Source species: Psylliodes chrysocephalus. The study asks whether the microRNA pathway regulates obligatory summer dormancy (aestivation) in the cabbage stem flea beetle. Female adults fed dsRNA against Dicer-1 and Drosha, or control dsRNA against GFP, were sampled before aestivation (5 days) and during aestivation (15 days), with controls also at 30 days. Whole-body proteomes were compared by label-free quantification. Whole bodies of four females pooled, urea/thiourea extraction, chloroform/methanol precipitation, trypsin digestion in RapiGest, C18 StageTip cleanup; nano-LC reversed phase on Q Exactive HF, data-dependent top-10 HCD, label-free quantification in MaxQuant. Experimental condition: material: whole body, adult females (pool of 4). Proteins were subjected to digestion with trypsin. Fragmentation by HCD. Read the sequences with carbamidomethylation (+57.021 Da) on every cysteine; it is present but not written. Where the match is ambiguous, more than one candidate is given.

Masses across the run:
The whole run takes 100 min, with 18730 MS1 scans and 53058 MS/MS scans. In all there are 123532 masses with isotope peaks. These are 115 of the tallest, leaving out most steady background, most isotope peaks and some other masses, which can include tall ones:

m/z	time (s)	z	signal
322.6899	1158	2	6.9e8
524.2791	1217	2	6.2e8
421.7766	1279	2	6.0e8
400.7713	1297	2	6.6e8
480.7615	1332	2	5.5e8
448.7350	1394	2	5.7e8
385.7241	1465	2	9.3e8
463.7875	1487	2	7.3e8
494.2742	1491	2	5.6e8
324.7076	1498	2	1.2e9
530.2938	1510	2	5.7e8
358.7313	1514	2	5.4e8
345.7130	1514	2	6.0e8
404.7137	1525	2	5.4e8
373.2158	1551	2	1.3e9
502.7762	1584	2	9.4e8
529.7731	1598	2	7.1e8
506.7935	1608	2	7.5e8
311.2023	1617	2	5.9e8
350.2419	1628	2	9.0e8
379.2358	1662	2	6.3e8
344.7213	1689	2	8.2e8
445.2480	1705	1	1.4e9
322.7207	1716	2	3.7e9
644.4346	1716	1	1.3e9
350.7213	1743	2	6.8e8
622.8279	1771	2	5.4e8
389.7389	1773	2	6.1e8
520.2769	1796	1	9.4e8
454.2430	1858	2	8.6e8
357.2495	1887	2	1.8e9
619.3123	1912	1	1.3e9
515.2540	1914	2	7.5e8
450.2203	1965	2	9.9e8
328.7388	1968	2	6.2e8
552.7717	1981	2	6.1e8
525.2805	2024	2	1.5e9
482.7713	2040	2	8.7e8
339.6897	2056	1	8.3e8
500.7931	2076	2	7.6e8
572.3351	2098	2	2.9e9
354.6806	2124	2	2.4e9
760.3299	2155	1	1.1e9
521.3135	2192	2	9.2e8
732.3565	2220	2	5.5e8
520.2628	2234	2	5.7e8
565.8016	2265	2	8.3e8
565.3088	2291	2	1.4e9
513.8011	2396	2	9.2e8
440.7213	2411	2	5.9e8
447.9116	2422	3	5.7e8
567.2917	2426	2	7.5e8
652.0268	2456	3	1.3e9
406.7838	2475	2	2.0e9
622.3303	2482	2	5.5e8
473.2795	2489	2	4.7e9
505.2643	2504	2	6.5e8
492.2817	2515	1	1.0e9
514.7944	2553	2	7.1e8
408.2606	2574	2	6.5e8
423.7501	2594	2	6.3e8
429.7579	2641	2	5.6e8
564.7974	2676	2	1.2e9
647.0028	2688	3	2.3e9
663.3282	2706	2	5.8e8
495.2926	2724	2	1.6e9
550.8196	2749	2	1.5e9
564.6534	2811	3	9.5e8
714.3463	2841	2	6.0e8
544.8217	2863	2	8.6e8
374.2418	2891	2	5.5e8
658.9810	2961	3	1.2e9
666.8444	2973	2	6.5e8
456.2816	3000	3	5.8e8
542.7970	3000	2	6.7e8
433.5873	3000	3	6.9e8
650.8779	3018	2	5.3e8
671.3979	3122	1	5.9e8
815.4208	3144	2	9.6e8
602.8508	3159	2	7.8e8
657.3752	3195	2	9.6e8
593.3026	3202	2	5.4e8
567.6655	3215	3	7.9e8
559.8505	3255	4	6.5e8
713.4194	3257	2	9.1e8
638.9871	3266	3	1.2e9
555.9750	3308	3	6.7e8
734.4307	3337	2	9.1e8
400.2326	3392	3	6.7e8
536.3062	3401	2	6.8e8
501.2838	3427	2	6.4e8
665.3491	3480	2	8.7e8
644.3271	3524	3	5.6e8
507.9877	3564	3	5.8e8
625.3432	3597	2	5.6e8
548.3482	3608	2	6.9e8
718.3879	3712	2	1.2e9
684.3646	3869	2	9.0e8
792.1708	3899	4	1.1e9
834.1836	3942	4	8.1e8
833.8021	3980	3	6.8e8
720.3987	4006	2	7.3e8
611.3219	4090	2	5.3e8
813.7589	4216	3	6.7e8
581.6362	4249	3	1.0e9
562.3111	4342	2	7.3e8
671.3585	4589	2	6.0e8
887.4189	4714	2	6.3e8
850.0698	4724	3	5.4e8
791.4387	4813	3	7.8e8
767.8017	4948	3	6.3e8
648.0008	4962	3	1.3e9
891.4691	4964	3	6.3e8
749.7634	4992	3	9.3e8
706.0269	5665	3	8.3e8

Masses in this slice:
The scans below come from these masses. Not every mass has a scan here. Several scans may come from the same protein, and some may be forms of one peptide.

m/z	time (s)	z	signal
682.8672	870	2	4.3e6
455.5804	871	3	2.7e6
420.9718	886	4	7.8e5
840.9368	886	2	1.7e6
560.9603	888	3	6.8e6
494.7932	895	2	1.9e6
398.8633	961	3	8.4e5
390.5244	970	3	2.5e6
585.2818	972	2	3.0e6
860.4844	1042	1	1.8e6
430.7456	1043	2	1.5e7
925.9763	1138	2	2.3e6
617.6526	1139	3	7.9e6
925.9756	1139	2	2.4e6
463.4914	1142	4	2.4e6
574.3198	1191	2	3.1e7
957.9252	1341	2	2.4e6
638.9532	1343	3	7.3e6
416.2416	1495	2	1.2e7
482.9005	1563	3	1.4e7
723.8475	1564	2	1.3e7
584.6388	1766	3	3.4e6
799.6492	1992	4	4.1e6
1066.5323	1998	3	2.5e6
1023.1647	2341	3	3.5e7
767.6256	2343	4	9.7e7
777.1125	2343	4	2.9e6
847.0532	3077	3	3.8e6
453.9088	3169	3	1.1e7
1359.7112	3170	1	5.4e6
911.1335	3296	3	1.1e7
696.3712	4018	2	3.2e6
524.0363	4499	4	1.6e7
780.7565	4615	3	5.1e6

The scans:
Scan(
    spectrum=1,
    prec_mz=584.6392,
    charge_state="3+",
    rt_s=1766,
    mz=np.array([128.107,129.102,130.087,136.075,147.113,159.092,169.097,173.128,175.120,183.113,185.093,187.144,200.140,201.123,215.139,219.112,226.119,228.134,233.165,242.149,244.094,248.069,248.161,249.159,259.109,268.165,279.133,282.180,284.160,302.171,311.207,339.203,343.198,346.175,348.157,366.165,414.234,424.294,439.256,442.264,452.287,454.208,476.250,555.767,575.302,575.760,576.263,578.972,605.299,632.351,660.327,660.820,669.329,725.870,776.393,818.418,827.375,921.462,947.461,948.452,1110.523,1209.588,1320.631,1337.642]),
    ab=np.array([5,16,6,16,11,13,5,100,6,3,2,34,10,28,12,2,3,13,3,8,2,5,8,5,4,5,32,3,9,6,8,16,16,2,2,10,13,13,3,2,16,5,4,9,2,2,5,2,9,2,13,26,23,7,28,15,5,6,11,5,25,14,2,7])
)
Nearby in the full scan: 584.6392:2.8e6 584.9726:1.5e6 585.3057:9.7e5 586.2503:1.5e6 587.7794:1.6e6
Interpreted peaks:
129.102	y1-H2O+
130.087	y1-NH3+
136.075	Imm-Y
147.113	y1+
173.128	a2+
183.113	b2-H2O+
187.144	int(TI-CO)
200.140	int(QV-CO)
201.123	b2+
215.139	int(TI)
228.134	int(QV)
242.149	int(IQ)
248.161	y2+
284.160	b3-H2O+
302.171	b3+
343.198	int(TIQ)
442.264	int(VTIQ)
476.250	y4+
555.767	y9++
605.299	y10++
632.351	y5+
660.327	y11-H2O++
660.820	y11-NH3++
669.329	y11++
725.870	y12++
776.393	y13++
818.418	y7+
947.461	y8+
1110.523	y9+
1209.588	y10+
1320.631	y11-NH3+
1337.642	y11+
Rank 1: TVTIQVYEGERPMTK, 0.99
Source protein: Endoplasmic reticulum chaperone BIP (PSYICH_LOCUS7878, A0A9P0CZ49)

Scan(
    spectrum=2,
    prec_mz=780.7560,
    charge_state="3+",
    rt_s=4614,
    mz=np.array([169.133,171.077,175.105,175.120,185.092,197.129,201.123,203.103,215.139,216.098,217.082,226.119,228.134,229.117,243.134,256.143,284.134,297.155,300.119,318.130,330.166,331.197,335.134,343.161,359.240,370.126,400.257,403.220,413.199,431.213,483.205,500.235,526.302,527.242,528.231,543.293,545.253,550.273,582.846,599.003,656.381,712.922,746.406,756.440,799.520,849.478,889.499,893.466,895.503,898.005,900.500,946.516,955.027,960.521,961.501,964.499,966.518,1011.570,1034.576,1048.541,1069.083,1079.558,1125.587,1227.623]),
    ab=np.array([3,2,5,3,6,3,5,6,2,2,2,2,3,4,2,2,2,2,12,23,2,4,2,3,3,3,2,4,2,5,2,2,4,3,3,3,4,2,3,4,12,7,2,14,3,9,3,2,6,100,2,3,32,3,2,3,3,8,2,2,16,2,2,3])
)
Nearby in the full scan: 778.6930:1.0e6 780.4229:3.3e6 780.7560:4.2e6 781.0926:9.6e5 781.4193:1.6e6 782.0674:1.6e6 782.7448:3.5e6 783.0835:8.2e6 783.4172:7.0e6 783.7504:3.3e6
Interpreted peaks:
175.120	y1+
185.092	b2-H2O+
201.123	int(SI)
203.103	b2+
217.082	int(TD)
228.134	int(LN)
229.117	int(DL)
300.119	b3-H2O+
318.130	b3+
330.166	int(TDL)
343.161	int(DLN)
359.240	y3+
403.220	a4+
413.199	b4-H2O+
431.213	b4+
526.302	y9++
527.242	b5-H2O+
528.231	b5-NH3+
545.253	b5+
582.846	y10++
656.381	y11++
712.922	y12++
756.440	y13++
849.478	y14++
889.499	y15-NH3++
895.503	y8+
898.005	y15++
946.516	y16-NH3++
955.027	y16++
1011.570	y17++
1034.576	y9-NH3+
1069.083	y18++
Rank 1: TTDLNPWSIFIRPPNVEALR as its M+1 isotope, 0.99
Source protein: guanylate kinase (PSYICH_LOCUS13136, A0A9P0D6E4)

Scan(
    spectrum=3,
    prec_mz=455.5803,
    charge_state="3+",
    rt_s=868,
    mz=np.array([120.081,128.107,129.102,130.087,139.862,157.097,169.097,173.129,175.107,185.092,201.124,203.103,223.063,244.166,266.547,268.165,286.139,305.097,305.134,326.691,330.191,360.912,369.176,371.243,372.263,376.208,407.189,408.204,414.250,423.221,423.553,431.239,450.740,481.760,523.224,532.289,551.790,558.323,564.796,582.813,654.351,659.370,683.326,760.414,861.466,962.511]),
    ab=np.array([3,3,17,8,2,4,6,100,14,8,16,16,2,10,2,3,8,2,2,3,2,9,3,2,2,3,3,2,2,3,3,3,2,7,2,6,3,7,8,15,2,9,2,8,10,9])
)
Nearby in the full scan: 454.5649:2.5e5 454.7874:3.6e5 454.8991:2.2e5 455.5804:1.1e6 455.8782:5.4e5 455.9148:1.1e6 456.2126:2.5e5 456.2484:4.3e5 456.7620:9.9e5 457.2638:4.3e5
Interpreted peaks:
129.102	y1-H2O+
130.087	y1-NH3+
173.129	a2+
175.107	int(TT-CO)
185.092	int(TT-H2O)
201.124	b2+
203.103	int(TT)
244.166	y2+
330.191	y6++
372.263	y3+
431.239	y8++
481.760	y9++
532.289	y10++
558.323	y5+
582.813	y11++
659.370	y6+
760.414	y7+
861.466	y8+
962.511	y9+
Rank 1: SITTTTTTGEKPK, 0.99
Source protein: H15 domain-containing protein (PSYICH_LOCUS8053, A0A9P0CQA8)

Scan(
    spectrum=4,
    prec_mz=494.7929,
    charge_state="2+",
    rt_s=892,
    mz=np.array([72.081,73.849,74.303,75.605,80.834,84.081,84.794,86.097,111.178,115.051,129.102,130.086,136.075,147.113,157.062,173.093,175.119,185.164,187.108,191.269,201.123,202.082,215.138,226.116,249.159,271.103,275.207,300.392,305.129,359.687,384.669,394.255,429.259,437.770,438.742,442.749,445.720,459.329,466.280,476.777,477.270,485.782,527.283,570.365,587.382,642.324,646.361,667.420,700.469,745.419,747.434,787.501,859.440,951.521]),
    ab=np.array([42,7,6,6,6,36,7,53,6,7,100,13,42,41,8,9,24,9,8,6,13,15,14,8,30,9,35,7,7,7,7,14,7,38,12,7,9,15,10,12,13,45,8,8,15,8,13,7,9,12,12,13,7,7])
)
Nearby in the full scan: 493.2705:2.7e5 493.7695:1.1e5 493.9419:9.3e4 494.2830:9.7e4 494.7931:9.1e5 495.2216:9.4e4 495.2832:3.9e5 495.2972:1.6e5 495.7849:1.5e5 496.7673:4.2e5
Interpreted peaks:
84.081	Imm-K-NH3
86.097	Imm-L/I
115.051	b2+
129.102	y1-H2O+
130.086	y1-NH3+
147.113	y1+
202.082	b3+
271.103	b4-H2O+
275.207	y2+
394.255	y7++
429.259	y8-NH3++
437.770	y8++
459.329	y4+
466.280	y9++
485.782	p-H2O++
570.365	y5-NH3+
587.382	y5+
700.469	y6+
787.501	y7+
Rank 1: GGSSLQAIKK, 0.99
Source protein: H15 domain-containing protein (PSYICH_LOCUS8053, A0A9P0CQA8)

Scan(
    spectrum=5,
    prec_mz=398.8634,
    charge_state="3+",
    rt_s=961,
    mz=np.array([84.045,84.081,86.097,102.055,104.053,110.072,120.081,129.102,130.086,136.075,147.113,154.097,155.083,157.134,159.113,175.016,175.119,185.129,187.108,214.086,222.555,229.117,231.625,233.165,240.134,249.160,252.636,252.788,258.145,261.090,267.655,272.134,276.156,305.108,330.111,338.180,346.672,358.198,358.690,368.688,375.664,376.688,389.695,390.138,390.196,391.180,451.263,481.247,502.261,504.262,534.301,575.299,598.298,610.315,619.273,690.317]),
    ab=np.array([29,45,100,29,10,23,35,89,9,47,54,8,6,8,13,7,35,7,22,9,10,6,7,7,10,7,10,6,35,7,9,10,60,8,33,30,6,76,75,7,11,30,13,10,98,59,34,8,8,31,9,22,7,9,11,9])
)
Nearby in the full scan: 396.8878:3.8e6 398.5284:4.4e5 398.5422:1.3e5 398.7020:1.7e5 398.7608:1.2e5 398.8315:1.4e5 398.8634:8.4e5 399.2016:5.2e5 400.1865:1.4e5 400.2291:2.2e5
Interpreted peaks:
84.045	Imm-E-H2O
84.081	Imm-K-NH3
86.097	Imm-L/I
102.055	Imm-E
104.053	Imm-M
129.102	y1-H2O+
130.086	y1-NH3+
147.113	y1+
252.636	y4++
258.145	y2-H2O+
276.156	y2+
391.180	y3+
504.262	y4+
575.299	y5+
619.273	b5+
690.317	b6+
Rank 1: TKMEEAIDEK as its M+1 isotope, 0.99
Source protein: Endoplasmic reticulum chaperone BIP (PSYICH_LOCUS7878, A0A9P0CZ49)

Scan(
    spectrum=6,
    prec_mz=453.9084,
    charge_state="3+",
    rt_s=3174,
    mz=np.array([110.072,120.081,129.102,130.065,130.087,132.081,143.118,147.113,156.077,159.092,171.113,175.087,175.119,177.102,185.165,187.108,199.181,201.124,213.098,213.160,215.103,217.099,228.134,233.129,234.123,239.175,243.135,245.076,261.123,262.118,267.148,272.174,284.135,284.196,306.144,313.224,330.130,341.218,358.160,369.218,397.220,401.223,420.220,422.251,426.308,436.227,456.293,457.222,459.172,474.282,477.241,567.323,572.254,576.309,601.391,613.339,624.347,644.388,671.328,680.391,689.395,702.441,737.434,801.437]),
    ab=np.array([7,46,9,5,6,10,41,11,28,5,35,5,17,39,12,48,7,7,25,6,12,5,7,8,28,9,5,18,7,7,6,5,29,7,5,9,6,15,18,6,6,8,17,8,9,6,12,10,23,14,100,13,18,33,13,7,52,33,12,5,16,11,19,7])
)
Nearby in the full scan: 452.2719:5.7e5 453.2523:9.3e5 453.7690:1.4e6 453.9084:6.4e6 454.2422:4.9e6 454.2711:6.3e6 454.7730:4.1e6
Interpreted peaks:
175.119	y1+
187.108	a2+
215.103	b2+
330.130	b3+
358.160	int(DEI)
420.220	y4+
459.172	b4+
477.241	y5+
572.254	b5+
576.309	y6+
671.328	b6+
689.395	y7+
Rank 1: DVDEIVLVGGSTR, 0.99
Source protein: Endoplasmic reticulum chaperone BIP (PSYICH_LOCUS7878, A0A9P0CZ49)

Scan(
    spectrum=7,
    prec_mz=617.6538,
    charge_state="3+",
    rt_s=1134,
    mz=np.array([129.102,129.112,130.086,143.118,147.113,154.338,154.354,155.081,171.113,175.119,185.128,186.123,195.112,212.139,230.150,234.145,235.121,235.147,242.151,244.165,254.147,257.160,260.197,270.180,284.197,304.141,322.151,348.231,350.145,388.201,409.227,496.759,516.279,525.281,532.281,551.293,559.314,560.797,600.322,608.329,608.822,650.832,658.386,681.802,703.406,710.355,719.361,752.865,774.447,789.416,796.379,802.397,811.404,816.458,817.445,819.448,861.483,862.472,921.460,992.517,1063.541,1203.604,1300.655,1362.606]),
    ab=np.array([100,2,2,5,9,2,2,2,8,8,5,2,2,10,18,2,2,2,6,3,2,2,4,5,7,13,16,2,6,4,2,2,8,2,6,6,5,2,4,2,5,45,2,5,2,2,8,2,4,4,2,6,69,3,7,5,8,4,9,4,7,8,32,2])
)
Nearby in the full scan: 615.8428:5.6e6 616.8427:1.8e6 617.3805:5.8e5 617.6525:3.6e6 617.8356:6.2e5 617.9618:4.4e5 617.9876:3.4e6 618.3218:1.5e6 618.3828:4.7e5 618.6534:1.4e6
Interpreted peaks:
129.102	y1-H2O+
130.086	y1-NH3+
147.113	y1+
185.128	int(AI)
195.112	int(PP)
212.139	b2-H2O+
230.150	b2+
235.121	int(HP)
260.197	y2+
304.141	int(PSH-H2O)
322.151	int(PSH)
551.293	b5+
559.314	y5+
650.832	y12++
658.386	y6+
710.355	y13-H2O++
719.361	y13++
796.379	b15++
802.397	y15-H2O++
811.404	y15++
1203.604	y11+
1300.655	y12+
Rank 1: TKPSHPPTSEMVNNAIK, 0.99
Source protein: H15 domain-containing protein (PSYICH_LOCUS8053, A0A9P0CQA8)

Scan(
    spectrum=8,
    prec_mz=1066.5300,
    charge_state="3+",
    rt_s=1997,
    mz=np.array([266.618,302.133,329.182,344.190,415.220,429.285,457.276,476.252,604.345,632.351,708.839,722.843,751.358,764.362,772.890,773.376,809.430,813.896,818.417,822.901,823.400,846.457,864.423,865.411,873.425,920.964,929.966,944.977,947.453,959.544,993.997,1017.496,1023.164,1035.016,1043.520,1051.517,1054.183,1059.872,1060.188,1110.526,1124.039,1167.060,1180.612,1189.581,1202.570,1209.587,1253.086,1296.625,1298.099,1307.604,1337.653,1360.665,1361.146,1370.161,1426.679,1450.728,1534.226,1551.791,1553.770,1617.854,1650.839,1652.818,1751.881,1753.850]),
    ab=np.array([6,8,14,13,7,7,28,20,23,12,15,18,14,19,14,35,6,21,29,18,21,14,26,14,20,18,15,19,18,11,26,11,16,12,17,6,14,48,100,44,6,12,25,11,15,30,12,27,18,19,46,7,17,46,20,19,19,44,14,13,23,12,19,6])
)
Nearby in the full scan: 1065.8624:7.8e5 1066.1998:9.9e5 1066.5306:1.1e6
Interpreted peaks:
329.182	int(SQI)
344.190	b3+
457.276	b4+
476.252	y4+
604.345	b5+
632.351	y5+
722.843	b13++
764.362	b14-H2O++
773.376	b14++
813.896	b15-H2O++
818.417	y7+
822.901	b15++
823.400	b15++ isotope
864.423	b16-H2O++
873.425	b16++
920.964	b17-H2O++
929.966	b17++
944.977	y16++
947.453	y8+
993.997	b18++
1023.164	y27+++
1035.016	b19-NH3++
1043.520	b19++
1059.872	p-H2O+++
1060.188	p-NH3+++
1110.526	y9+
1167.060	y20++
1189.581	b21++
1202.570	y21++
1209.587	y10+
1253.086	y22++
1296.625	y23++
1307.604	b12+
1337.653	y11+
1360.665	b24++
1361.146	y24-H2O++
1370.161	y24++
1426.679	y25++
1450.728	y12+
1534.226	y27++
1551.791	y13+
1650.839	y14+
1751.881	y15+
Rank 1: KSQIFSTASDNQHTVTIQVYEGERPMTK as its M+2 isotope, 0.99
Source protein: Endoplasmic reticulum chaperone BIP (PSYICH_LOCUS7878, A0A9P0CZ49)

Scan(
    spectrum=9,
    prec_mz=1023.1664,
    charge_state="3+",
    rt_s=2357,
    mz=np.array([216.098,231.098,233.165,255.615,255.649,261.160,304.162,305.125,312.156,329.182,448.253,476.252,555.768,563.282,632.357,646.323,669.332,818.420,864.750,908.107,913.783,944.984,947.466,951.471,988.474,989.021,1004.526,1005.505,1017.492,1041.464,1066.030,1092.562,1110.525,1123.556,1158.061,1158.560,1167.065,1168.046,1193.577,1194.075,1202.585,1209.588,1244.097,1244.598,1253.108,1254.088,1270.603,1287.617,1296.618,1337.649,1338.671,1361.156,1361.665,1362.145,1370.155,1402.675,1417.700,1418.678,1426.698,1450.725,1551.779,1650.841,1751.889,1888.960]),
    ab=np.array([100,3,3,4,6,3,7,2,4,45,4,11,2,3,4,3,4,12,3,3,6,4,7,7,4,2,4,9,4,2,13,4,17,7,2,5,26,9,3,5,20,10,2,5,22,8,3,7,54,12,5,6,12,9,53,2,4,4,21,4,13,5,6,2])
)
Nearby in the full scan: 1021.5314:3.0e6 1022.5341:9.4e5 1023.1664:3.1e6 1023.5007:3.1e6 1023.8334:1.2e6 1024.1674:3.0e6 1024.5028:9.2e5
Against scan 1, this peptide measures about 1315.58 Da heavier. The peaks in common include scan 1's y5+, y7+, y8+, y9+, y9++, y10+, y11+ and y11++.
Interpreted peaks:
216.098	b2+
233.165	int(IF-CO)
261.160	int(IF)
312.156	b3-NH3+
329.182	b3+
448.253	a4+
476.252	b4+
555.768	y9++
563.282	b5+
632.357	y5+
646.323	b6-H2O+
669.332	y11++
818.420	y7+
944.984	y16++
947.466	y8+
951.471	y25+++
1017.492	p-NH3+++
1066.030	y18++
1110.525	y9+
1123.556	y19++
1158.061	y20-H2O++
1158.560	y20-NH3++
1167.065	y20++
1193.577	y21-H2O++
1194.075	y21-NH3++
1202.585	y21++
1209.588	y10+
1244.097	y22-H2O++
1244.598	y22-NH3++
1253.108	y22++
1287.617	b23-H2O++
1296.618	b23++
1337.649	y11+
1361.156	y24-H2O++
1361.665	y24-H2O++ isotope
1370.155	y24++
1417.700	y25-H2O++
1426.698	y25++
1450.725	y12+
1551.779	y13+
1650.841	y14+
1751.889	y15+
1888.960	y16+
Rank 1: SQIFSTASDNQHTVTIQVYEGERPMTK, 0.99
Source protein: Endoplasmic reticulum chaperone BIP (PSYICH_LOCUS7878, A0A9P0CZ49)

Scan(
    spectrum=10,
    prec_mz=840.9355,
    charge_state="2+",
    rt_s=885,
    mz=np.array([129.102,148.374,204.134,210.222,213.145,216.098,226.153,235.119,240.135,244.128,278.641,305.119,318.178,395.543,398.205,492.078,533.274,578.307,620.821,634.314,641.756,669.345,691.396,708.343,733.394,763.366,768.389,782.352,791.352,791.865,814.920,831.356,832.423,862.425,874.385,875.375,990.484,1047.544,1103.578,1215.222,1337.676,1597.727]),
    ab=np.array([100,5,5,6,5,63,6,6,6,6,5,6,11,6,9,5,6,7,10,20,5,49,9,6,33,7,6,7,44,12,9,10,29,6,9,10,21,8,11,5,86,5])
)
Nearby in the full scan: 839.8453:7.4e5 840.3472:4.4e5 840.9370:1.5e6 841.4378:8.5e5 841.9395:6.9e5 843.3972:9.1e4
Interpreted peaks:
129.102	y1-H2O+
216.098	b2+
235.119	int(PH)
244.128	y2-NH3+
318.178	y3+
533.274	y5+
578.307	b5+
620.821	y11++
634.314	y6+
669.345	y12++
691.396	b6+
733.394	y13++
763.366	y7+
832.423	p-NH3++
862.425	y8+
990.484	y9+
1047.544	b9+
1103.578	y10+
1337.676	y12+
Rank 1: SQKPHIQVETSQGNK, 0.99
Source protein: Endoplasmic reticulum chaperone BIP (PSYICH_LOCUS7878, A0A9P0CZ49)

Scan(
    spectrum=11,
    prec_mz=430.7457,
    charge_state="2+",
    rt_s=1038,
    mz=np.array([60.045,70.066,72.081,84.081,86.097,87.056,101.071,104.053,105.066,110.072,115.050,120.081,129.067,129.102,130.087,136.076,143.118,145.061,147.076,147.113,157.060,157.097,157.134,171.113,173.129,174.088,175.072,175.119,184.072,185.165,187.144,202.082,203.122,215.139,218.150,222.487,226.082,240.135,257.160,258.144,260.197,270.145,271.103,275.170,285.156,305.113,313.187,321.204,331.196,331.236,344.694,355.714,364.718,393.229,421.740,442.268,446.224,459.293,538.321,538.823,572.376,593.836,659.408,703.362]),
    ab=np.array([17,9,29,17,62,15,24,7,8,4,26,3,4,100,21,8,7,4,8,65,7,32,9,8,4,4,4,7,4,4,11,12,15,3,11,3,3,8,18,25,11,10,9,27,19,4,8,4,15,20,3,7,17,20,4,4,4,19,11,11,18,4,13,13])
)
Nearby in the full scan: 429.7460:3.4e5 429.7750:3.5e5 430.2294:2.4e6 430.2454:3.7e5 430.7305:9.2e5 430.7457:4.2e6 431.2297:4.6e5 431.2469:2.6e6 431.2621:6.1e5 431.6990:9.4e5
Compared with scan 4, the neutral mass is about 128.09 Da lighter. Recurring here: scan 4's b2+, b3+ and y1+. Shifted by that mass: scan 4's y4+ to 331.236 (y3+ here), y5+ to 459.293 (y4+ here), y6+ to 572.376 (y5+ here), y7+ to 659.408 (y6+ here).
Interpreted peaks:
60.045	Imm-S
84.081	Imm-K-NH3
86.097	Imm-L/I
87.056	a2+
101.071	Imm-Q
115.050	b2+
129.102	y1-H2O+
130.087	y1-NH3+
147.113	y1+
174.088	a3+
184.072	b3-H2O+
202.082	b3+
260.197	y2+
271.103	b4-H2O+
313.187	int(LQA)
321.204	y6-H2O++
331.236	y3+
364.718	y7-H2O++
393.229	y8-H2O++
421.740	p-H2O++
442.268	y4-NH3+
459.293	y4+
572.376	y5+
659.408	y6+
Rank 1: GGSSLQAIK, 0.99
Source protein: H15 domain-containing protein (PSYICH_LOCUS8053, A0A9P0CQA8)

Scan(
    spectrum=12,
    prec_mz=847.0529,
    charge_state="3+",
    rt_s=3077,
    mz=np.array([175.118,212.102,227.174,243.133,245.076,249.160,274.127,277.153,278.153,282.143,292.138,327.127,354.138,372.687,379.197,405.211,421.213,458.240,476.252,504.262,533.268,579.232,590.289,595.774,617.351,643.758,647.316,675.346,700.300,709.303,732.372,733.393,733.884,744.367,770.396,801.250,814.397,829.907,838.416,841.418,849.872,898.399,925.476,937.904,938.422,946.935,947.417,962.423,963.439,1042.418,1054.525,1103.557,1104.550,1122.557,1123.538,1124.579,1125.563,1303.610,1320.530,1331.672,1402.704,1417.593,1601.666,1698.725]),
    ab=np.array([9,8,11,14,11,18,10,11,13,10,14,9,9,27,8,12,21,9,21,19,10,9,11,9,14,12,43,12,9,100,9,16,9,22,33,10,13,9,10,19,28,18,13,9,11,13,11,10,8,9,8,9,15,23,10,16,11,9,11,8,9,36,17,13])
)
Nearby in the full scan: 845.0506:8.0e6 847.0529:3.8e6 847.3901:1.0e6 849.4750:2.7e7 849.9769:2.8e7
Interpreted peaks:
212.102	int(GGP)
243.133	y2-H2O+
245.076	int(DE)
249.160	a2+
277.153	b2+
282.143	int(PPS)
327.127	int(PGGD)
379.197	int(PPPS)
405.211	b3+
504.262	y4+
533.268	b5+
590.289	b6+
617.351	y5+
647.316	b7+
700.300	y13-H2O++
709.303	y13++
732.372	y6+
744.367	b8+
841.418	b9+
849.872	y16++
898.399	y17++
937.904	y18-H2O++
938.422	y18-NH3++
946.935	y18++
962.423	y8+
1104.550	b12-H2O+
1122.557	b12+
1320.530	y12+
1417.593	y13+
1601.666	y15+
1698.725	y16+
Rank 1: LYQGAGGPPPPSPGGDEDDDLKDEL, 0.99
Source protein: Endoplasmic reticulum chaperone BIP (PSYICH_LOCUS7878, A0A9P0CZ49)

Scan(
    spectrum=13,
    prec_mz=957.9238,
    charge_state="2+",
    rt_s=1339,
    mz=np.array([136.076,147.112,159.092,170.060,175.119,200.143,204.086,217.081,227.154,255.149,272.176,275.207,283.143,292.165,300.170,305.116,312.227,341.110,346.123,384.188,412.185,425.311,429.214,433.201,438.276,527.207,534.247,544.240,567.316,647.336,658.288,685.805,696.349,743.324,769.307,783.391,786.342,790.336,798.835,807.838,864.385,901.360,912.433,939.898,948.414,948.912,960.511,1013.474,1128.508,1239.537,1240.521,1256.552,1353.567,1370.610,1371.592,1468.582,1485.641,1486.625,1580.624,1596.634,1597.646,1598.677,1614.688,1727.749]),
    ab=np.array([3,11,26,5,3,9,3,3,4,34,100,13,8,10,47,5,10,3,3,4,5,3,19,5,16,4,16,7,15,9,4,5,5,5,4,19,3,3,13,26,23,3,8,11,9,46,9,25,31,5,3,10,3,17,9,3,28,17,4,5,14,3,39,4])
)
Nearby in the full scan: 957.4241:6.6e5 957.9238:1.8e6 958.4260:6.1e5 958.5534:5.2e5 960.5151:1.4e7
Interpreted peaks:
136.076	Imm-Y
147.112	y1+
159.092	Imm-W
217.081	int(DT)
272.176	a2+
275.207	y2+
292.165	int(YK)
300.170	b2+
346.123	int(DTE)
429.214	b3+
438.276	y3+
544.240	b4+
567.316	y4+
658.288	b5+
685.805	y11++
696.349	y5+
743.324	y12++
769.307	b6-NH3+
783.391	y6+
786.342	b6+
798.835	y13-H2O++
807.838	y13++
864.385	y14++
901.360	b7+
912.433	y7+
948.414	p-H2O++
948.912	p-NH3++
1013.474	y8+
1128.508	y9+
1239.537	y10-NH3+
1256.552	y10+
1353.567	y11-NH3+
1370.610	y11+
1468.582	y12-NH3+
1485.641	y12+
1596.634	y13-H2O+
1597.646	y13-NH3+
1614.688	y13+
1727.749	y14+
Rank 1: WLEDNQDTESEEYKK as its M+1 isotope, 0.99
Source protein: Endoplasmic reticulum chaperone BIP (PSYICH_LOCUS7878, A0A9P0CZ49)

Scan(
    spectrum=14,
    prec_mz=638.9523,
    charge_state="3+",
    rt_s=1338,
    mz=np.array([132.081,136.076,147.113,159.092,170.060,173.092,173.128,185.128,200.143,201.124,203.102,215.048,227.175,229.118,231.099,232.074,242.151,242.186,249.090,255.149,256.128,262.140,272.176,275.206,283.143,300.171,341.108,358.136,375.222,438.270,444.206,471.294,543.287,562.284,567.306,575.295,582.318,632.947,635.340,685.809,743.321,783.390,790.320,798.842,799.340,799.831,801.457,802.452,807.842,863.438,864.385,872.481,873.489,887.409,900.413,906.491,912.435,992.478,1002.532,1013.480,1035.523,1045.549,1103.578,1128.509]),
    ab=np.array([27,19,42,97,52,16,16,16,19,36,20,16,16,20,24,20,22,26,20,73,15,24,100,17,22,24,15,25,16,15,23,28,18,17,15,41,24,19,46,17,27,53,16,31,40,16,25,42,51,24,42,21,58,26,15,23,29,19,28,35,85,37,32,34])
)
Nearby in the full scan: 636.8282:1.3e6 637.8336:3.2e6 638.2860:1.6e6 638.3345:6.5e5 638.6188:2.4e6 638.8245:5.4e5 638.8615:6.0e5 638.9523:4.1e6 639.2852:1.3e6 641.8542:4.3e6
Interpreted peaks:
136.076	Imm-Y
147.113	y1+
159.092	Imm-W
272.176	a2+
275.206	y2+
300.171	b2+
358.136	int(DNQ)
438.270	y3+
632.947	p-NH3+++
685.809	y11++
743.321	y12++
783.390	y6+
798.842	y13-H2O++
799.340	y13-H2O++ isotope
807.842	y13++
864.385	y14++
912.435	y7+
1013.480	y8+
1128.509	y9+
Rank 1: WLEDNQDTESEEYKK as its M+1 isotope, 0.99
Source protein: Endoplasmic reticulum chaperone BIP (PSYICH_LOCUS7878, A0A9P0CZ49)

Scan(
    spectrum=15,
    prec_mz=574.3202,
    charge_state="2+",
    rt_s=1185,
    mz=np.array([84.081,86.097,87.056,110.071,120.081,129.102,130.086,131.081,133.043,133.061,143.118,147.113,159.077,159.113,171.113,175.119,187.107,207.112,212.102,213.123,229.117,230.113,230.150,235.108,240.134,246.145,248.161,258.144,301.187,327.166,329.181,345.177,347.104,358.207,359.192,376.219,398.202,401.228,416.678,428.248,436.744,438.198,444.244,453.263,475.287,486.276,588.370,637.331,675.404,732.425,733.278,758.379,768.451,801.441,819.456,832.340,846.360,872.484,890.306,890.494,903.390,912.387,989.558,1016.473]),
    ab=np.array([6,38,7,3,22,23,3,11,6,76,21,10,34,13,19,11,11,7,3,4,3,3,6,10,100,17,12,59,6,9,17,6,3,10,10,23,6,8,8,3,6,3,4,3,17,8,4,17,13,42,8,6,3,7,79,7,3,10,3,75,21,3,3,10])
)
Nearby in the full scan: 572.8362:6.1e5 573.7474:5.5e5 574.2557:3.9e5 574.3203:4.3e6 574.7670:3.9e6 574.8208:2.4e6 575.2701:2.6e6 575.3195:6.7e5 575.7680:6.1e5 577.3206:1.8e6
Interpreted peaks:
84.081	Imm-K-NH3
86.097	Imm-L/I
129.102	y1-H2O+
130.086	y1-NH3+
131.081	a2+
143.118	int(VA-CO)
147.113	y1+
159.077	b2+
159.113	int(SV-CO)
171.113	int(VA)
187.107	int(SV)
212.102	int(QT-H2O)
230.113	int(QT)
230.150	a3+
240.134	b3-H2O+
248.161	y2+
258.144	b3+
301.187	a4+
329.181	b4+
345.177	int(SVAS)
358.207	y3-H2O+
359.192	y3-NH3+
376.219	y3+
398.202	b5-H2O+
401.228	y8-H2O++
428.248	int(SLVQ)
436.744	y9-H2O++
475.287	y4+
486.276	y10-H2O++
588.370	y5+
675.404	y6+
732.425	y7+
801.441	y8-H2O+
819.456	y8+
872.484	y9-H2O+
890.494	y9+
989.558	y10+
Rank 1: ASVASGSLVQTK, 0.99
Source protein: H15 domain-containing protein (PSYICH_LOCUS8053, A0A9P0CQA8)

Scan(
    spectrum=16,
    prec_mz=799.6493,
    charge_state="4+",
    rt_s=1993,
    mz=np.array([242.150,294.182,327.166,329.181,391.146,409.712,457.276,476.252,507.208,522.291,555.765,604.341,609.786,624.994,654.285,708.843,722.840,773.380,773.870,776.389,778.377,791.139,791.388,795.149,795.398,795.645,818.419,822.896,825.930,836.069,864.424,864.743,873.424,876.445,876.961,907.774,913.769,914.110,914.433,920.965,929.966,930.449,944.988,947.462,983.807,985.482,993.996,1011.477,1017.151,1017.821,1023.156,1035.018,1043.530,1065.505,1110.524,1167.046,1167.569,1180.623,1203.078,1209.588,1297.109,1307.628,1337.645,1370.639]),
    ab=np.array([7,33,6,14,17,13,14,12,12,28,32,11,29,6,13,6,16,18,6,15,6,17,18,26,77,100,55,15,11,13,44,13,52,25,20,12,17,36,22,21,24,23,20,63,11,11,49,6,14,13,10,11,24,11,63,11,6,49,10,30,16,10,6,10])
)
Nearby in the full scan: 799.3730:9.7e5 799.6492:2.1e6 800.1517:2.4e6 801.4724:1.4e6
Relative to scan 9, this peptide measures about 128.09 Da heavier. Recurring here: that scan's y7+, y8+, y9+, y9++, y10+, y11+, y16++ and y20++. Moved by the same mass: that scan's b3+ to 457.276 (b4+ here), b4+ to 604.341 (b5+ here).
Interpreted peaks:
242.150	int(QI)
327.166	b3-NH3+
329.181	int(SQI)
409.712	y7++
457.276	b4+
476.252	y4+
555.765	y9++
604.341	b5+
722.840	b13++
773.380	b14++
776.389	y13++
778.377	y20+++
795.149	p-H2O++++
795.398	p-NH3++++
795.645	p-NH3++++ isotope
818.419	y7+
822.896	b15++
825.930	y14++
864.424	b16-H2O++
864.743	y23+++
873.424	b16++
876.445	y15++
913.769	y24+++
914.110	y24+++ isotope
920.965	b17-H2O++
929.966	b17++
930.449	y8-NH3+
944.988	y16++
947.462	y8+
985.482	b18-NH3++
993.996	b18++
1017.151	b27+++
1023.156	y27+++
1035.018	b19-NH3++
1043.530	b19++
1065.505	b10+
1110.524	y9+
1167.046	y20++
1209.588	y10+
1307.628	b12+
1337.645	y11+
Rank 1: KSQIFSTASDNQHTVTIQVYEGERPMTK, 0.99
Source protein: Endoplasmic reticulum chaperone BIP (PSYICH_LOCUS7878, A0A9P0CZ49)

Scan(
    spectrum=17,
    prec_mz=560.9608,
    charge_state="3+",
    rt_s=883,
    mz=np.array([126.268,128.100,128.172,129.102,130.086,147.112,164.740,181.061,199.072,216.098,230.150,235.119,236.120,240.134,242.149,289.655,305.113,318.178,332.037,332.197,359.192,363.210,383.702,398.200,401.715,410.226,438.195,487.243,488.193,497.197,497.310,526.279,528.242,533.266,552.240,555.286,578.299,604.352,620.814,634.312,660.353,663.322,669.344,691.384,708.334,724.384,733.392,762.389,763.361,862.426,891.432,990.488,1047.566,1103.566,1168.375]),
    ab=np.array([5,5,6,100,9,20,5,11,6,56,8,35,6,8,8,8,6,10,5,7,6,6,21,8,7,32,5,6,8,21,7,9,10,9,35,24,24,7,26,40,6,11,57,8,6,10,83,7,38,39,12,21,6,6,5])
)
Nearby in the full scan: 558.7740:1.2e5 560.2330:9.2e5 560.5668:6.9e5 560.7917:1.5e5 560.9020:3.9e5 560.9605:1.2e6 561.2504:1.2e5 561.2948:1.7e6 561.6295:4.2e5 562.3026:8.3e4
Same neutral mass as scan 10, at another charge and at about the same time. Recurring here: that scan's y6+, y7+, y8+, y9+, y10+, y11++, y12++ and y13++.
Interpreted peaks:
129.102	y1-H2O+
130.086	y1-NH3+
147.112	y1+
199.072	b2-NH3+
216.098	b2+
235.119	int(PH)
236.120	int(PH) isotope
242.149	int(IQ)
289.655	b5++
318.178	y3+
363.210	int(KPH)
401.715	b7-NH3++
410.226	b7++
533.266	y5+
555.286	p-NH3+++
578.299	b5+
620.814	y11++
634.312	y6+
669.344	y12++
691.384	b6+
724.384	y13-H2O++
733.392	y13++
763.361	y7+
862.426	y8+
990.488	y9+
1047.566	b9+
1103.566	y10+
Rank 1: SQKPHIQVETSQGNK, 0.99
Source protein: Endoplasmic reticulum chaperone BIP (PSYICH_LOCUS7878, A0A9P0CZ49)

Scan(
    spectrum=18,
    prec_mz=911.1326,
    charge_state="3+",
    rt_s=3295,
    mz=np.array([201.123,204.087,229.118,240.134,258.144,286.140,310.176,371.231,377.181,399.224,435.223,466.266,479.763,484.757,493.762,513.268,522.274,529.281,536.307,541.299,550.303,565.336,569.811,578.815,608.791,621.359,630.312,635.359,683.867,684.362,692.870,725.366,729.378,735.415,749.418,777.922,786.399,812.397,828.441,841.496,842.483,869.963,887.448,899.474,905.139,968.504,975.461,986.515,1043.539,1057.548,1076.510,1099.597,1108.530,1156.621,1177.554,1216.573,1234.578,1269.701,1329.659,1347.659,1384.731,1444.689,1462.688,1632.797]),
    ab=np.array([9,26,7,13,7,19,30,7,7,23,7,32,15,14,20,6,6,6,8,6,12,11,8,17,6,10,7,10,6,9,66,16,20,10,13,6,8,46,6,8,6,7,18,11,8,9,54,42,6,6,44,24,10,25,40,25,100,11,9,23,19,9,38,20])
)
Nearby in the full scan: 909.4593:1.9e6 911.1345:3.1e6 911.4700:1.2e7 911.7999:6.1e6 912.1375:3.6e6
Interpreted peaks:
201.123	int(TV)
229.118	int(EV)
240.134	b2-H2O+
258.144	b2+
286.140	int(EVG)
310.176	y2+
371.231	int(GTVI)
399.224	int(IGID)
435.223	b8-H2O++
466.266	y4+
484.757	b9-H2O++
493.762	b9++
541.299	b10-H2O++
550.303	b10++
565.336	y5+
569.811	b11-H2O++
578.815	b11++
608.791	y11-H2O++
630.312	b5+
635.359	b12++
683.867	b13-H2O++
684.362	b13-NH3++
692.870	b13++
725.366	y6+
729.378	b6+
749.418	b14++
777.922	b15++
786.399	b7+
812.397	y7+
828.441	b16++
869.963	b17-H2O++
887.448	b8+
905.139	p-H2O+++
968.504	b9-H2O+
975.461	y8+
986.515	b9+
1076.510	y9+
1099.597	b10+
1156.621	b11+
1177.554	y10+
1216.573	y11-H2O+
1234.578	y11+
1269.701	b12+
1329.659	y12-H2O+
1347.659	y12+
1384.731	b13+
1444.689	y13-H2O+
1462.688	y13+
1632.797	y15+
Rank 1: KEKDEVGTVIGIDLGTTYSCVGVYK, 0.99
Source protein: Endoplasmic reticulum chaperone BIP (PSYICH_LOCUS7878, A0A9P0CZ49)

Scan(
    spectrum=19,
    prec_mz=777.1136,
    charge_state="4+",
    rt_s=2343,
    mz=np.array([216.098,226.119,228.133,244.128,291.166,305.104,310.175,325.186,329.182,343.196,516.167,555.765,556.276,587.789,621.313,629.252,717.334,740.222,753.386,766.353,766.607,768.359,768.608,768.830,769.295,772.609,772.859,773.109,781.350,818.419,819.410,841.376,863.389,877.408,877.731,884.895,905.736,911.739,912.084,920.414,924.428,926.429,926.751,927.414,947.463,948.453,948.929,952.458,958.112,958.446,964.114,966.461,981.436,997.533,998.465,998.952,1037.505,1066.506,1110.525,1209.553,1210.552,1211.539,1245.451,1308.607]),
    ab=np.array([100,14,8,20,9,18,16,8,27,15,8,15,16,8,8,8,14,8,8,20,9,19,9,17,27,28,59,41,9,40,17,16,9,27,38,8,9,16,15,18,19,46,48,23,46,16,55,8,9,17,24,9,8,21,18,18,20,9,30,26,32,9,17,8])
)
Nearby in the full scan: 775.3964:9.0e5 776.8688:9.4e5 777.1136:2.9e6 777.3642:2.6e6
Interpreted peaks:
216.098	b2+
228.133	int(QV)
325.186	int(TIQ-H2O)
329.182	b3+
343.196	int(TIQ)
555.765	y9++
768.830	b14-H2O++
772.609	p-H2O++++
772.859	p-NH3++++
773.109	p-NH3++++ isotope
818.419	y7+
877.408	b23+++
884.895	b16++
926.429	y24+++
947.463	y8+
948.929	b17++
964.114	y25+++
998.465	b18++
1110.525	y9+
Rank 1: SQIFSTASDNQHTVTIQVYEGERPMTK plus a calcium ion in place of two protons (+37.947 Da), site not determined, 0.40
Source protein: Endoplasmic reticulum chaperone BIP (PSYICH_LOCUS7878, A0A9P0CZ49), if the peptide is right

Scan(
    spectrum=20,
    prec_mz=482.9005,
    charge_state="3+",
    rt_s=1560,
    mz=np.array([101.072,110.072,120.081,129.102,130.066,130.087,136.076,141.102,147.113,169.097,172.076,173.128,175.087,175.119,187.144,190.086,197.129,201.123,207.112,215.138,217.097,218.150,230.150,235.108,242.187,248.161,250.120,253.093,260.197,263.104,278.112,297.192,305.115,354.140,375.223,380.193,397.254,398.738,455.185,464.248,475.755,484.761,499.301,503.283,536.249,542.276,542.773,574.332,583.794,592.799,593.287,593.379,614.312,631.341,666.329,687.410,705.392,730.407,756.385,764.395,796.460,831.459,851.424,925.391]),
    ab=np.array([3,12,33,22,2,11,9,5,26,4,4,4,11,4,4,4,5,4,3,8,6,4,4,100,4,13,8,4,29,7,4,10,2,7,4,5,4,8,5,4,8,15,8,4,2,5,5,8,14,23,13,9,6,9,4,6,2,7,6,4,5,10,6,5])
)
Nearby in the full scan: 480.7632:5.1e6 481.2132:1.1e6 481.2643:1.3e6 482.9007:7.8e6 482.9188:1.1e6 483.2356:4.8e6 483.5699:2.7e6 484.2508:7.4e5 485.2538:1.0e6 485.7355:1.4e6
Interpreted peaks:
101.072	Imm-Q
110.072	Imm-H
120.081	Imm-F
129.102	y1-H2O+
130.087	y1-NH3+
147.113	y1+
173.128	int(TV-CO)
201.123	int(TV)
235.108	a2+
242.187	y2-H2O+
253.093	int(DH)
260.197	y2+
263.104	b2+
354.140	int(TDH)
375.223	y3+
475.755	y8-H2O++
484.761	y8++
503.283	y4+
542.276	y9++
542.773	y9++ isotope
583.794	y10-H2O++
592.799	y10++
614.312	y5-NH3+
631.341	y5+
666.329	y11++
730.407	y6+
831.459	y7+
Rank 1: DFTDHTVQQDLK, 0.99
Source protein: Endoplasmic reticulum chaperone BIP (PSYICH_LOCUS7878, A0A9P0CZ49)

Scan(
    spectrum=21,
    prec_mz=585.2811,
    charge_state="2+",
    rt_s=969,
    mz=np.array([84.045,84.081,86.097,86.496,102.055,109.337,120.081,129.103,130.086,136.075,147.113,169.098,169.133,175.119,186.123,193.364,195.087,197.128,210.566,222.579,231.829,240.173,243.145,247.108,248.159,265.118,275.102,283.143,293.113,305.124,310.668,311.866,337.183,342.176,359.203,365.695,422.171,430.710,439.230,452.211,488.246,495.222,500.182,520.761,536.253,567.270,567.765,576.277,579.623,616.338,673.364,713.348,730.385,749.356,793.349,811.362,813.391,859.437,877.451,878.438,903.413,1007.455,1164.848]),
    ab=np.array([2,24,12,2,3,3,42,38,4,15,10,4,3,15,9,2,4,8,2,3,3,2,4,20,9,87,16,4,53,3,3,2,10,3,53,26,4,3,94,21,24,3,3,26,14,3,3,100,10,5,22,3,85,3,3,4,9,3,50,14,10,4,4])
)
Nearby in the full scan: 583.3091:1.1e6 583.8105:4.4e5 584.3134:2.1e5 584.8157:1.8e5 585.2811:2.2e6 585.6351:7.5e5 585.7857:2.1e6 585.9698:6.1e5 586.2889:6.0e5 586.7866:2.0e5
Interpreted peaks:
84.045	Imm-E-H2O
84.081	Imm-K-NH3
102.055	a1+
120.081	Imm-F
136.075	Imm-Y
175.119	y1+
186.123	int(GK)
243.145	int(GGK)
265.118	a2+
275.102	b2-H2O+
293.113	b2+
337.183	y6++
342.176	y3-NH3+
359.203	y3+
365.695	y7++
422.171	b3-H2O+
439.230	y8++
488.246	y4+
520.761	y9++
576.277	p-H2O++
616.338	y5+
673.364	y6+
730.385	y7+
793.349	b7-H2O+
811.362	b7+
859.437	y8-H2O+
877.451	y8+
Rank 1: EYFGGKEPSR, 0.99
Source protein: Endoplasmic reticulum chaperone BIP (PSYICH_LOCUS7878, A0A9P0CZ49)

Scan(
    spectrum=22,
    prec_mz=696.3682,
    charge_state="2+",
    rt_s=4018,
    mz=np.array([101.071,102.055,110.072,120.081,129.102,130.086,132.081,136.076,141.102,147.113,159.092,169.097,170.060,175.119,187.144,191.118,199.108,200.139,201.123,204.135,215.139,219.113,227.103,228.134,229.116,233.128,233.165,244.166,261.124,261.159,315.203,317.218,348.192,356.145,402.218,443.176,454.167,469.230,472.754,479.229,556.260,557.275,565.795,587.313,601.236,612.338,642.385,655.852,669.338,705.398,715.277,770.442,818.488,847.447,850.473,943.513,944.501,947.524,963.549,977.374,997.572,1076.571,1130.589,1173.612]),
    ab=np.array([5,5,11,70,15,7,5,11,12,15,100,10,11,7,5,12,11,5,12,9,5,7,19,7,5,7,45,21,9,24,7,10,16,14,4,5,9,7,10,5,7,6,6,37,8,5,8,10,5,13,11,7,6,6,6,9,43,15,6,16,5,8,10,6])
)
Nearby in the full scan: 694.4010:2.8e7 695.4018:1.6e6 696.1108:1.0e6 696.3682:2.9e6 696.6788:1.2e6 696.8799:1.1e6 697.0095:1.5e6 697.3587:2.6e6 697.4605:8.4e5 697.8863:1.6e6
Interpreted peaks:
102.055	Imm-E
120.081	Imm-F
129.102	y1-H2O+
130.086	y1-NH3+
147.113	y1+
191.118	a2+
204.135	y2+
219.113	b2+
317.218	y3+
356.145	int(PEE)
469.230	int(PEEI)
556.260	int(PEEIS)
587.313	y11++
705.398	y7+
818.488	y8+
947.524	y9+
1076.571	y10+
1173.612	y11+
Rank 1: FAPEEISAMVLGK, 0.99
Source protein: Endoplasmic reticulum chaperone BIP (PSYICH_LOCUS7878, A0A9P0CZ49)

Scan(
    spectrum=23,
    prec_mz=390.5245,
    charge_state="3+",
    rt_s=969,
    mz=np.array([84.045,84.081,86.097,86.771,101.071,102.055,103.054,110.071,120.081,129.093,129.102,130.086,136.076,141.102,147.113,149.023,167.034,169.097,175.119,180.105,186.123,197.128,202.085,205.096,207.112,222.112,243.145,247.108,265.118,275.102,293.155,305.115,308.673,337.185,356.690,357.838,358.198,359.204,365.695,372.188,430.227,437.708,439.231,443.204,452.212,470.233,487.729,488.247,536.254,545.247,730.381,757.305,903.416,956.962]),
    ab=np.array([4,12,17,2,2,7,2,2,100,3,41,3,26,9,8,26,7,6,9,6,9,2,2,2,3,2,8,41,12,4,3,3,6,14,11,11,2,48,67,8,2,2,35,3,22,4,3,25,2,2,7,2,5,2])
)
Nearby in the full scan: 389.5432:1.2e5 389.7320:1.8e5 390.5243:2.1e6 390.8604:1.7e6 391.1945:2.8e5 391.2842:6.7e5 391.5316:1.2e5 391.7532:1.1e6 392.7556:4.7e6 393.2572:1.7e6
Same neutral mass as scan 21, in a different charge state and at about the same time. Shared peaks include that scan's y1+, y3+, y4+, y6++, y7+, y7++ and y8++.
Interpreted peaks:
84.045	Imm-E-H2O
84.081	Imm-K-NH3
102.055	a1+
120.081	Imm-F
136.076	Imm-Y
175.119	y1+
180.105	y3++
186.123	int(GK)
205.096	int(FG)
243.145	int(GGK)
265.118	a2+
275.102	b2-H2O+
293.155	y8+++
308.673	y5++
337.185	y6++
356.690	y7-H2O++
359.204	y3+
365.695	y7++
372.188	int(GGKE)
430.227	y8-H2O++
439.231	y8++
470.233	y4-H2O+
488.247	y4+
730.381	y7+
Rank 1: EYFGGKEPSR, 0.99
Source protein: Endoplasmic reticulum chaperone BIP (PSYICH_LOCUS7878, A0A9P0CZ49)

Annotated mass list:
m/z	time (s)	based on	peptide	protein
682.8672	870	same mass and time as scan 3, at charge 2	SITTTTTTGEKPK	H15 domain-containing protein (A0A9P0CQA8)
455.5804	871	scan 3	SITTTTTTGEKPK	H15 domain-containing protein (A0A9P0CQA8)
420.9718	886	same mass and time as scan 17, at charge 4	SQKPHIQVETSQGNK	Endoplasmic reticulum chaperone BIP (A0A9P0CZ49)
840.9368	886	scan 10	SQKPHIQVETSQGNK	Endoplasmic reticulum chaperone BIP (A0A9P0CZ49)
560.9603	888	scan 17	SQKPHIQVETSQGNK	Endoplasmic reticulum chaperone BIP (A0A9P0CZ49)
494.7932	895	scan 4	GGSSLQAIKK	H15 domain-containing protein (A0A9P0CQA8)
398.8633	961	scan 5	TKMEEAIDEK as its M+1 isotope	Endoplasmic reticulum chaperone BIP (A0A9P0CZ49)
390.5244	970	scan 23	EYFGGKEPSR	Endoplasmic reticulum chaperone BIP (A0A9P0CZ49)
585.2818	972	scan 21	EYFGGKEPSR	Endoplasmic reticulum chaperone BIP (A0A9P0CZ49)
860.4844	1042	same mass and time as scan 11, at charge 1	GGSSLQAIK	H15 domain-containing protein (A0A9P0CQA8)
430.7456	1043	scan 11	GGSSLQAIK	H15 domain-containing protein (A0A9P0CQA8)
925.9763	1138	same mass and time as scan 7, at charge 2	TKPSHPPTSEMVNNAIK	H15 domain-containing protein (A0A9P0CQA8)
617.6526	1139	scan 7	TKPSHPPTSEMVNNAIK	H15 domain-containing protein (A0A9P0CQA8)
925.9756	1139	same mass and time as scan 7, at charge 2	TKPSHPPTSEMVNNAIK	H15 domain-containing protein (A0A9P0CQA8)
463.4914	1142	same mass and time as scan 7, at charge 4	TKPSHPPTSEMVNNAIK	H15 domain-containing protein (A0A9P0CQA8)
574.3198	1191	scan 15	ASVASGSLVQTK	H15 domain-containing protein (A0A9P0CQA8)
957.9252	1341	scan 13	WLEDNQDTESEEYKK as its M+1 isotope	Endoplasmic reticulum chaperone BIP (A0A9P0CZ49)
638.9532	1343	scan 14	WLEDNQDTESEEYKK as its M+1 isotope	Endoplasmic reticulum chaperone BIP (A0A9P0CZ49)
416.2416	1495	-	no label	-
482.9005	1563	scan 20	DFTDHTVQQDLK	Endoplasmic reticulum chaperone BIP (A0A9P0CZ49)
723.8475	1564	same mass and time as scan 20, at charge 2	DFTDHTVQQDLK	Endoplasmic reticulum chaperone BIP (A0A9P0CZ49)
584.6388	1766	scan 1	TVTIQVYEGERPMTK	Endoplasmic reticulum chaperone BIP (A0A9P0CZ49)
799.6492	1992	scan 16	KSQIFSTASDNQHTVTIQVYEGERPMTK	Endoplasmic reticulum chaperone BIP (A0A9P0CZ49)
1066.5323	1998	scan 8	KSQIFSTASDNQHTVTIQVYEGERPMTK as its M+2 isotope	Endoplasmic reticulum chaperone BIP (A0A9P0CZ49)
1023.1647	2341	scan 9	SQIFSTASDNQHTVTIQVYEGERPMTK	Endoplasmic reticulum chaperone BIP (A0A9P0CZ49)
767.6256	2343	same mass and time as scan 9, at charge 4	SQIFSTASDNQHTVTIQVYEGERPMTK	Endoplasmic reticulum chaperone BIP (A0A9P0CZ49)
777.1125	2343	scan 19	SQIFSTASDNQHTVTIQVYEGERPMTK + a calcium ion in place of two protons (+37.947 Da) (site open) (only a guess)	Endoplasmic reticulum chaperone BIP (A0A9P0CZ49), if the peptide is right
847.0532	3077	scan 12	LYQGAGGPPPPSPGGDEDDDLKDEL	Endoplasmic reticulum chaperone BIP (A0A9P0CZ49)
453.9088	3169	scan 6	DVDEIVLVGGSTR	Endoplasmic reticulum chaperone BIP (A0A9P0CZ49)
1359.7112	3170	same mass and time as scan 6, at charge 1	DVDEIVLVGGSTR	Endoplasmic reticulum chaperone BIP (A0A9P0CZ49)
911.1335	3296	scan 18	KEKDEVGTVIGIDLGTTYSCVGVYK	Endoplasmic reticulum chaperone BIP (A0A9P0CZ49)
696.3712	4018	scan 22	FAPEEISAMVLGK	Endoplasmic reticulum chaperone BIP (A0A9P0CZ49)
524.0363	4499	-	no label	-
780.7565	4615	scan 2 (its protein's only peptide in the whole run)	TTDLNPWSIFIRPPNVEALR as its M+1 isotope	guanylate kinase (A0A9P0D6E4) (rests on one peptide)

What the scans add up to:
- Scans 1, 5, 6, 8, 9, 10, 12, 13, 14, 16, 17, 18, 20, 21, 22 and 23: 12 peptides of Endoplasmic reticulum chaperone BIP (PSYICH_LOCUS7878, A0A9P0CZ49). These scans cover residues 24-48, 104-115, 125-139, 141-153, 356-368, 378-387, 448-475, 593-602, 605-619 and 635-659 of its 659 residues. Scan 19 may belong here too.
- Scans 3, 4, 7, 11 and 15: 5 peptides of H15 domain-containing protein (PSYICH_LOCUS8053, A0A9P0CQA8). These scans cover residues 36-52, 58-67, 90-101 and 144-156 of its 243 residues.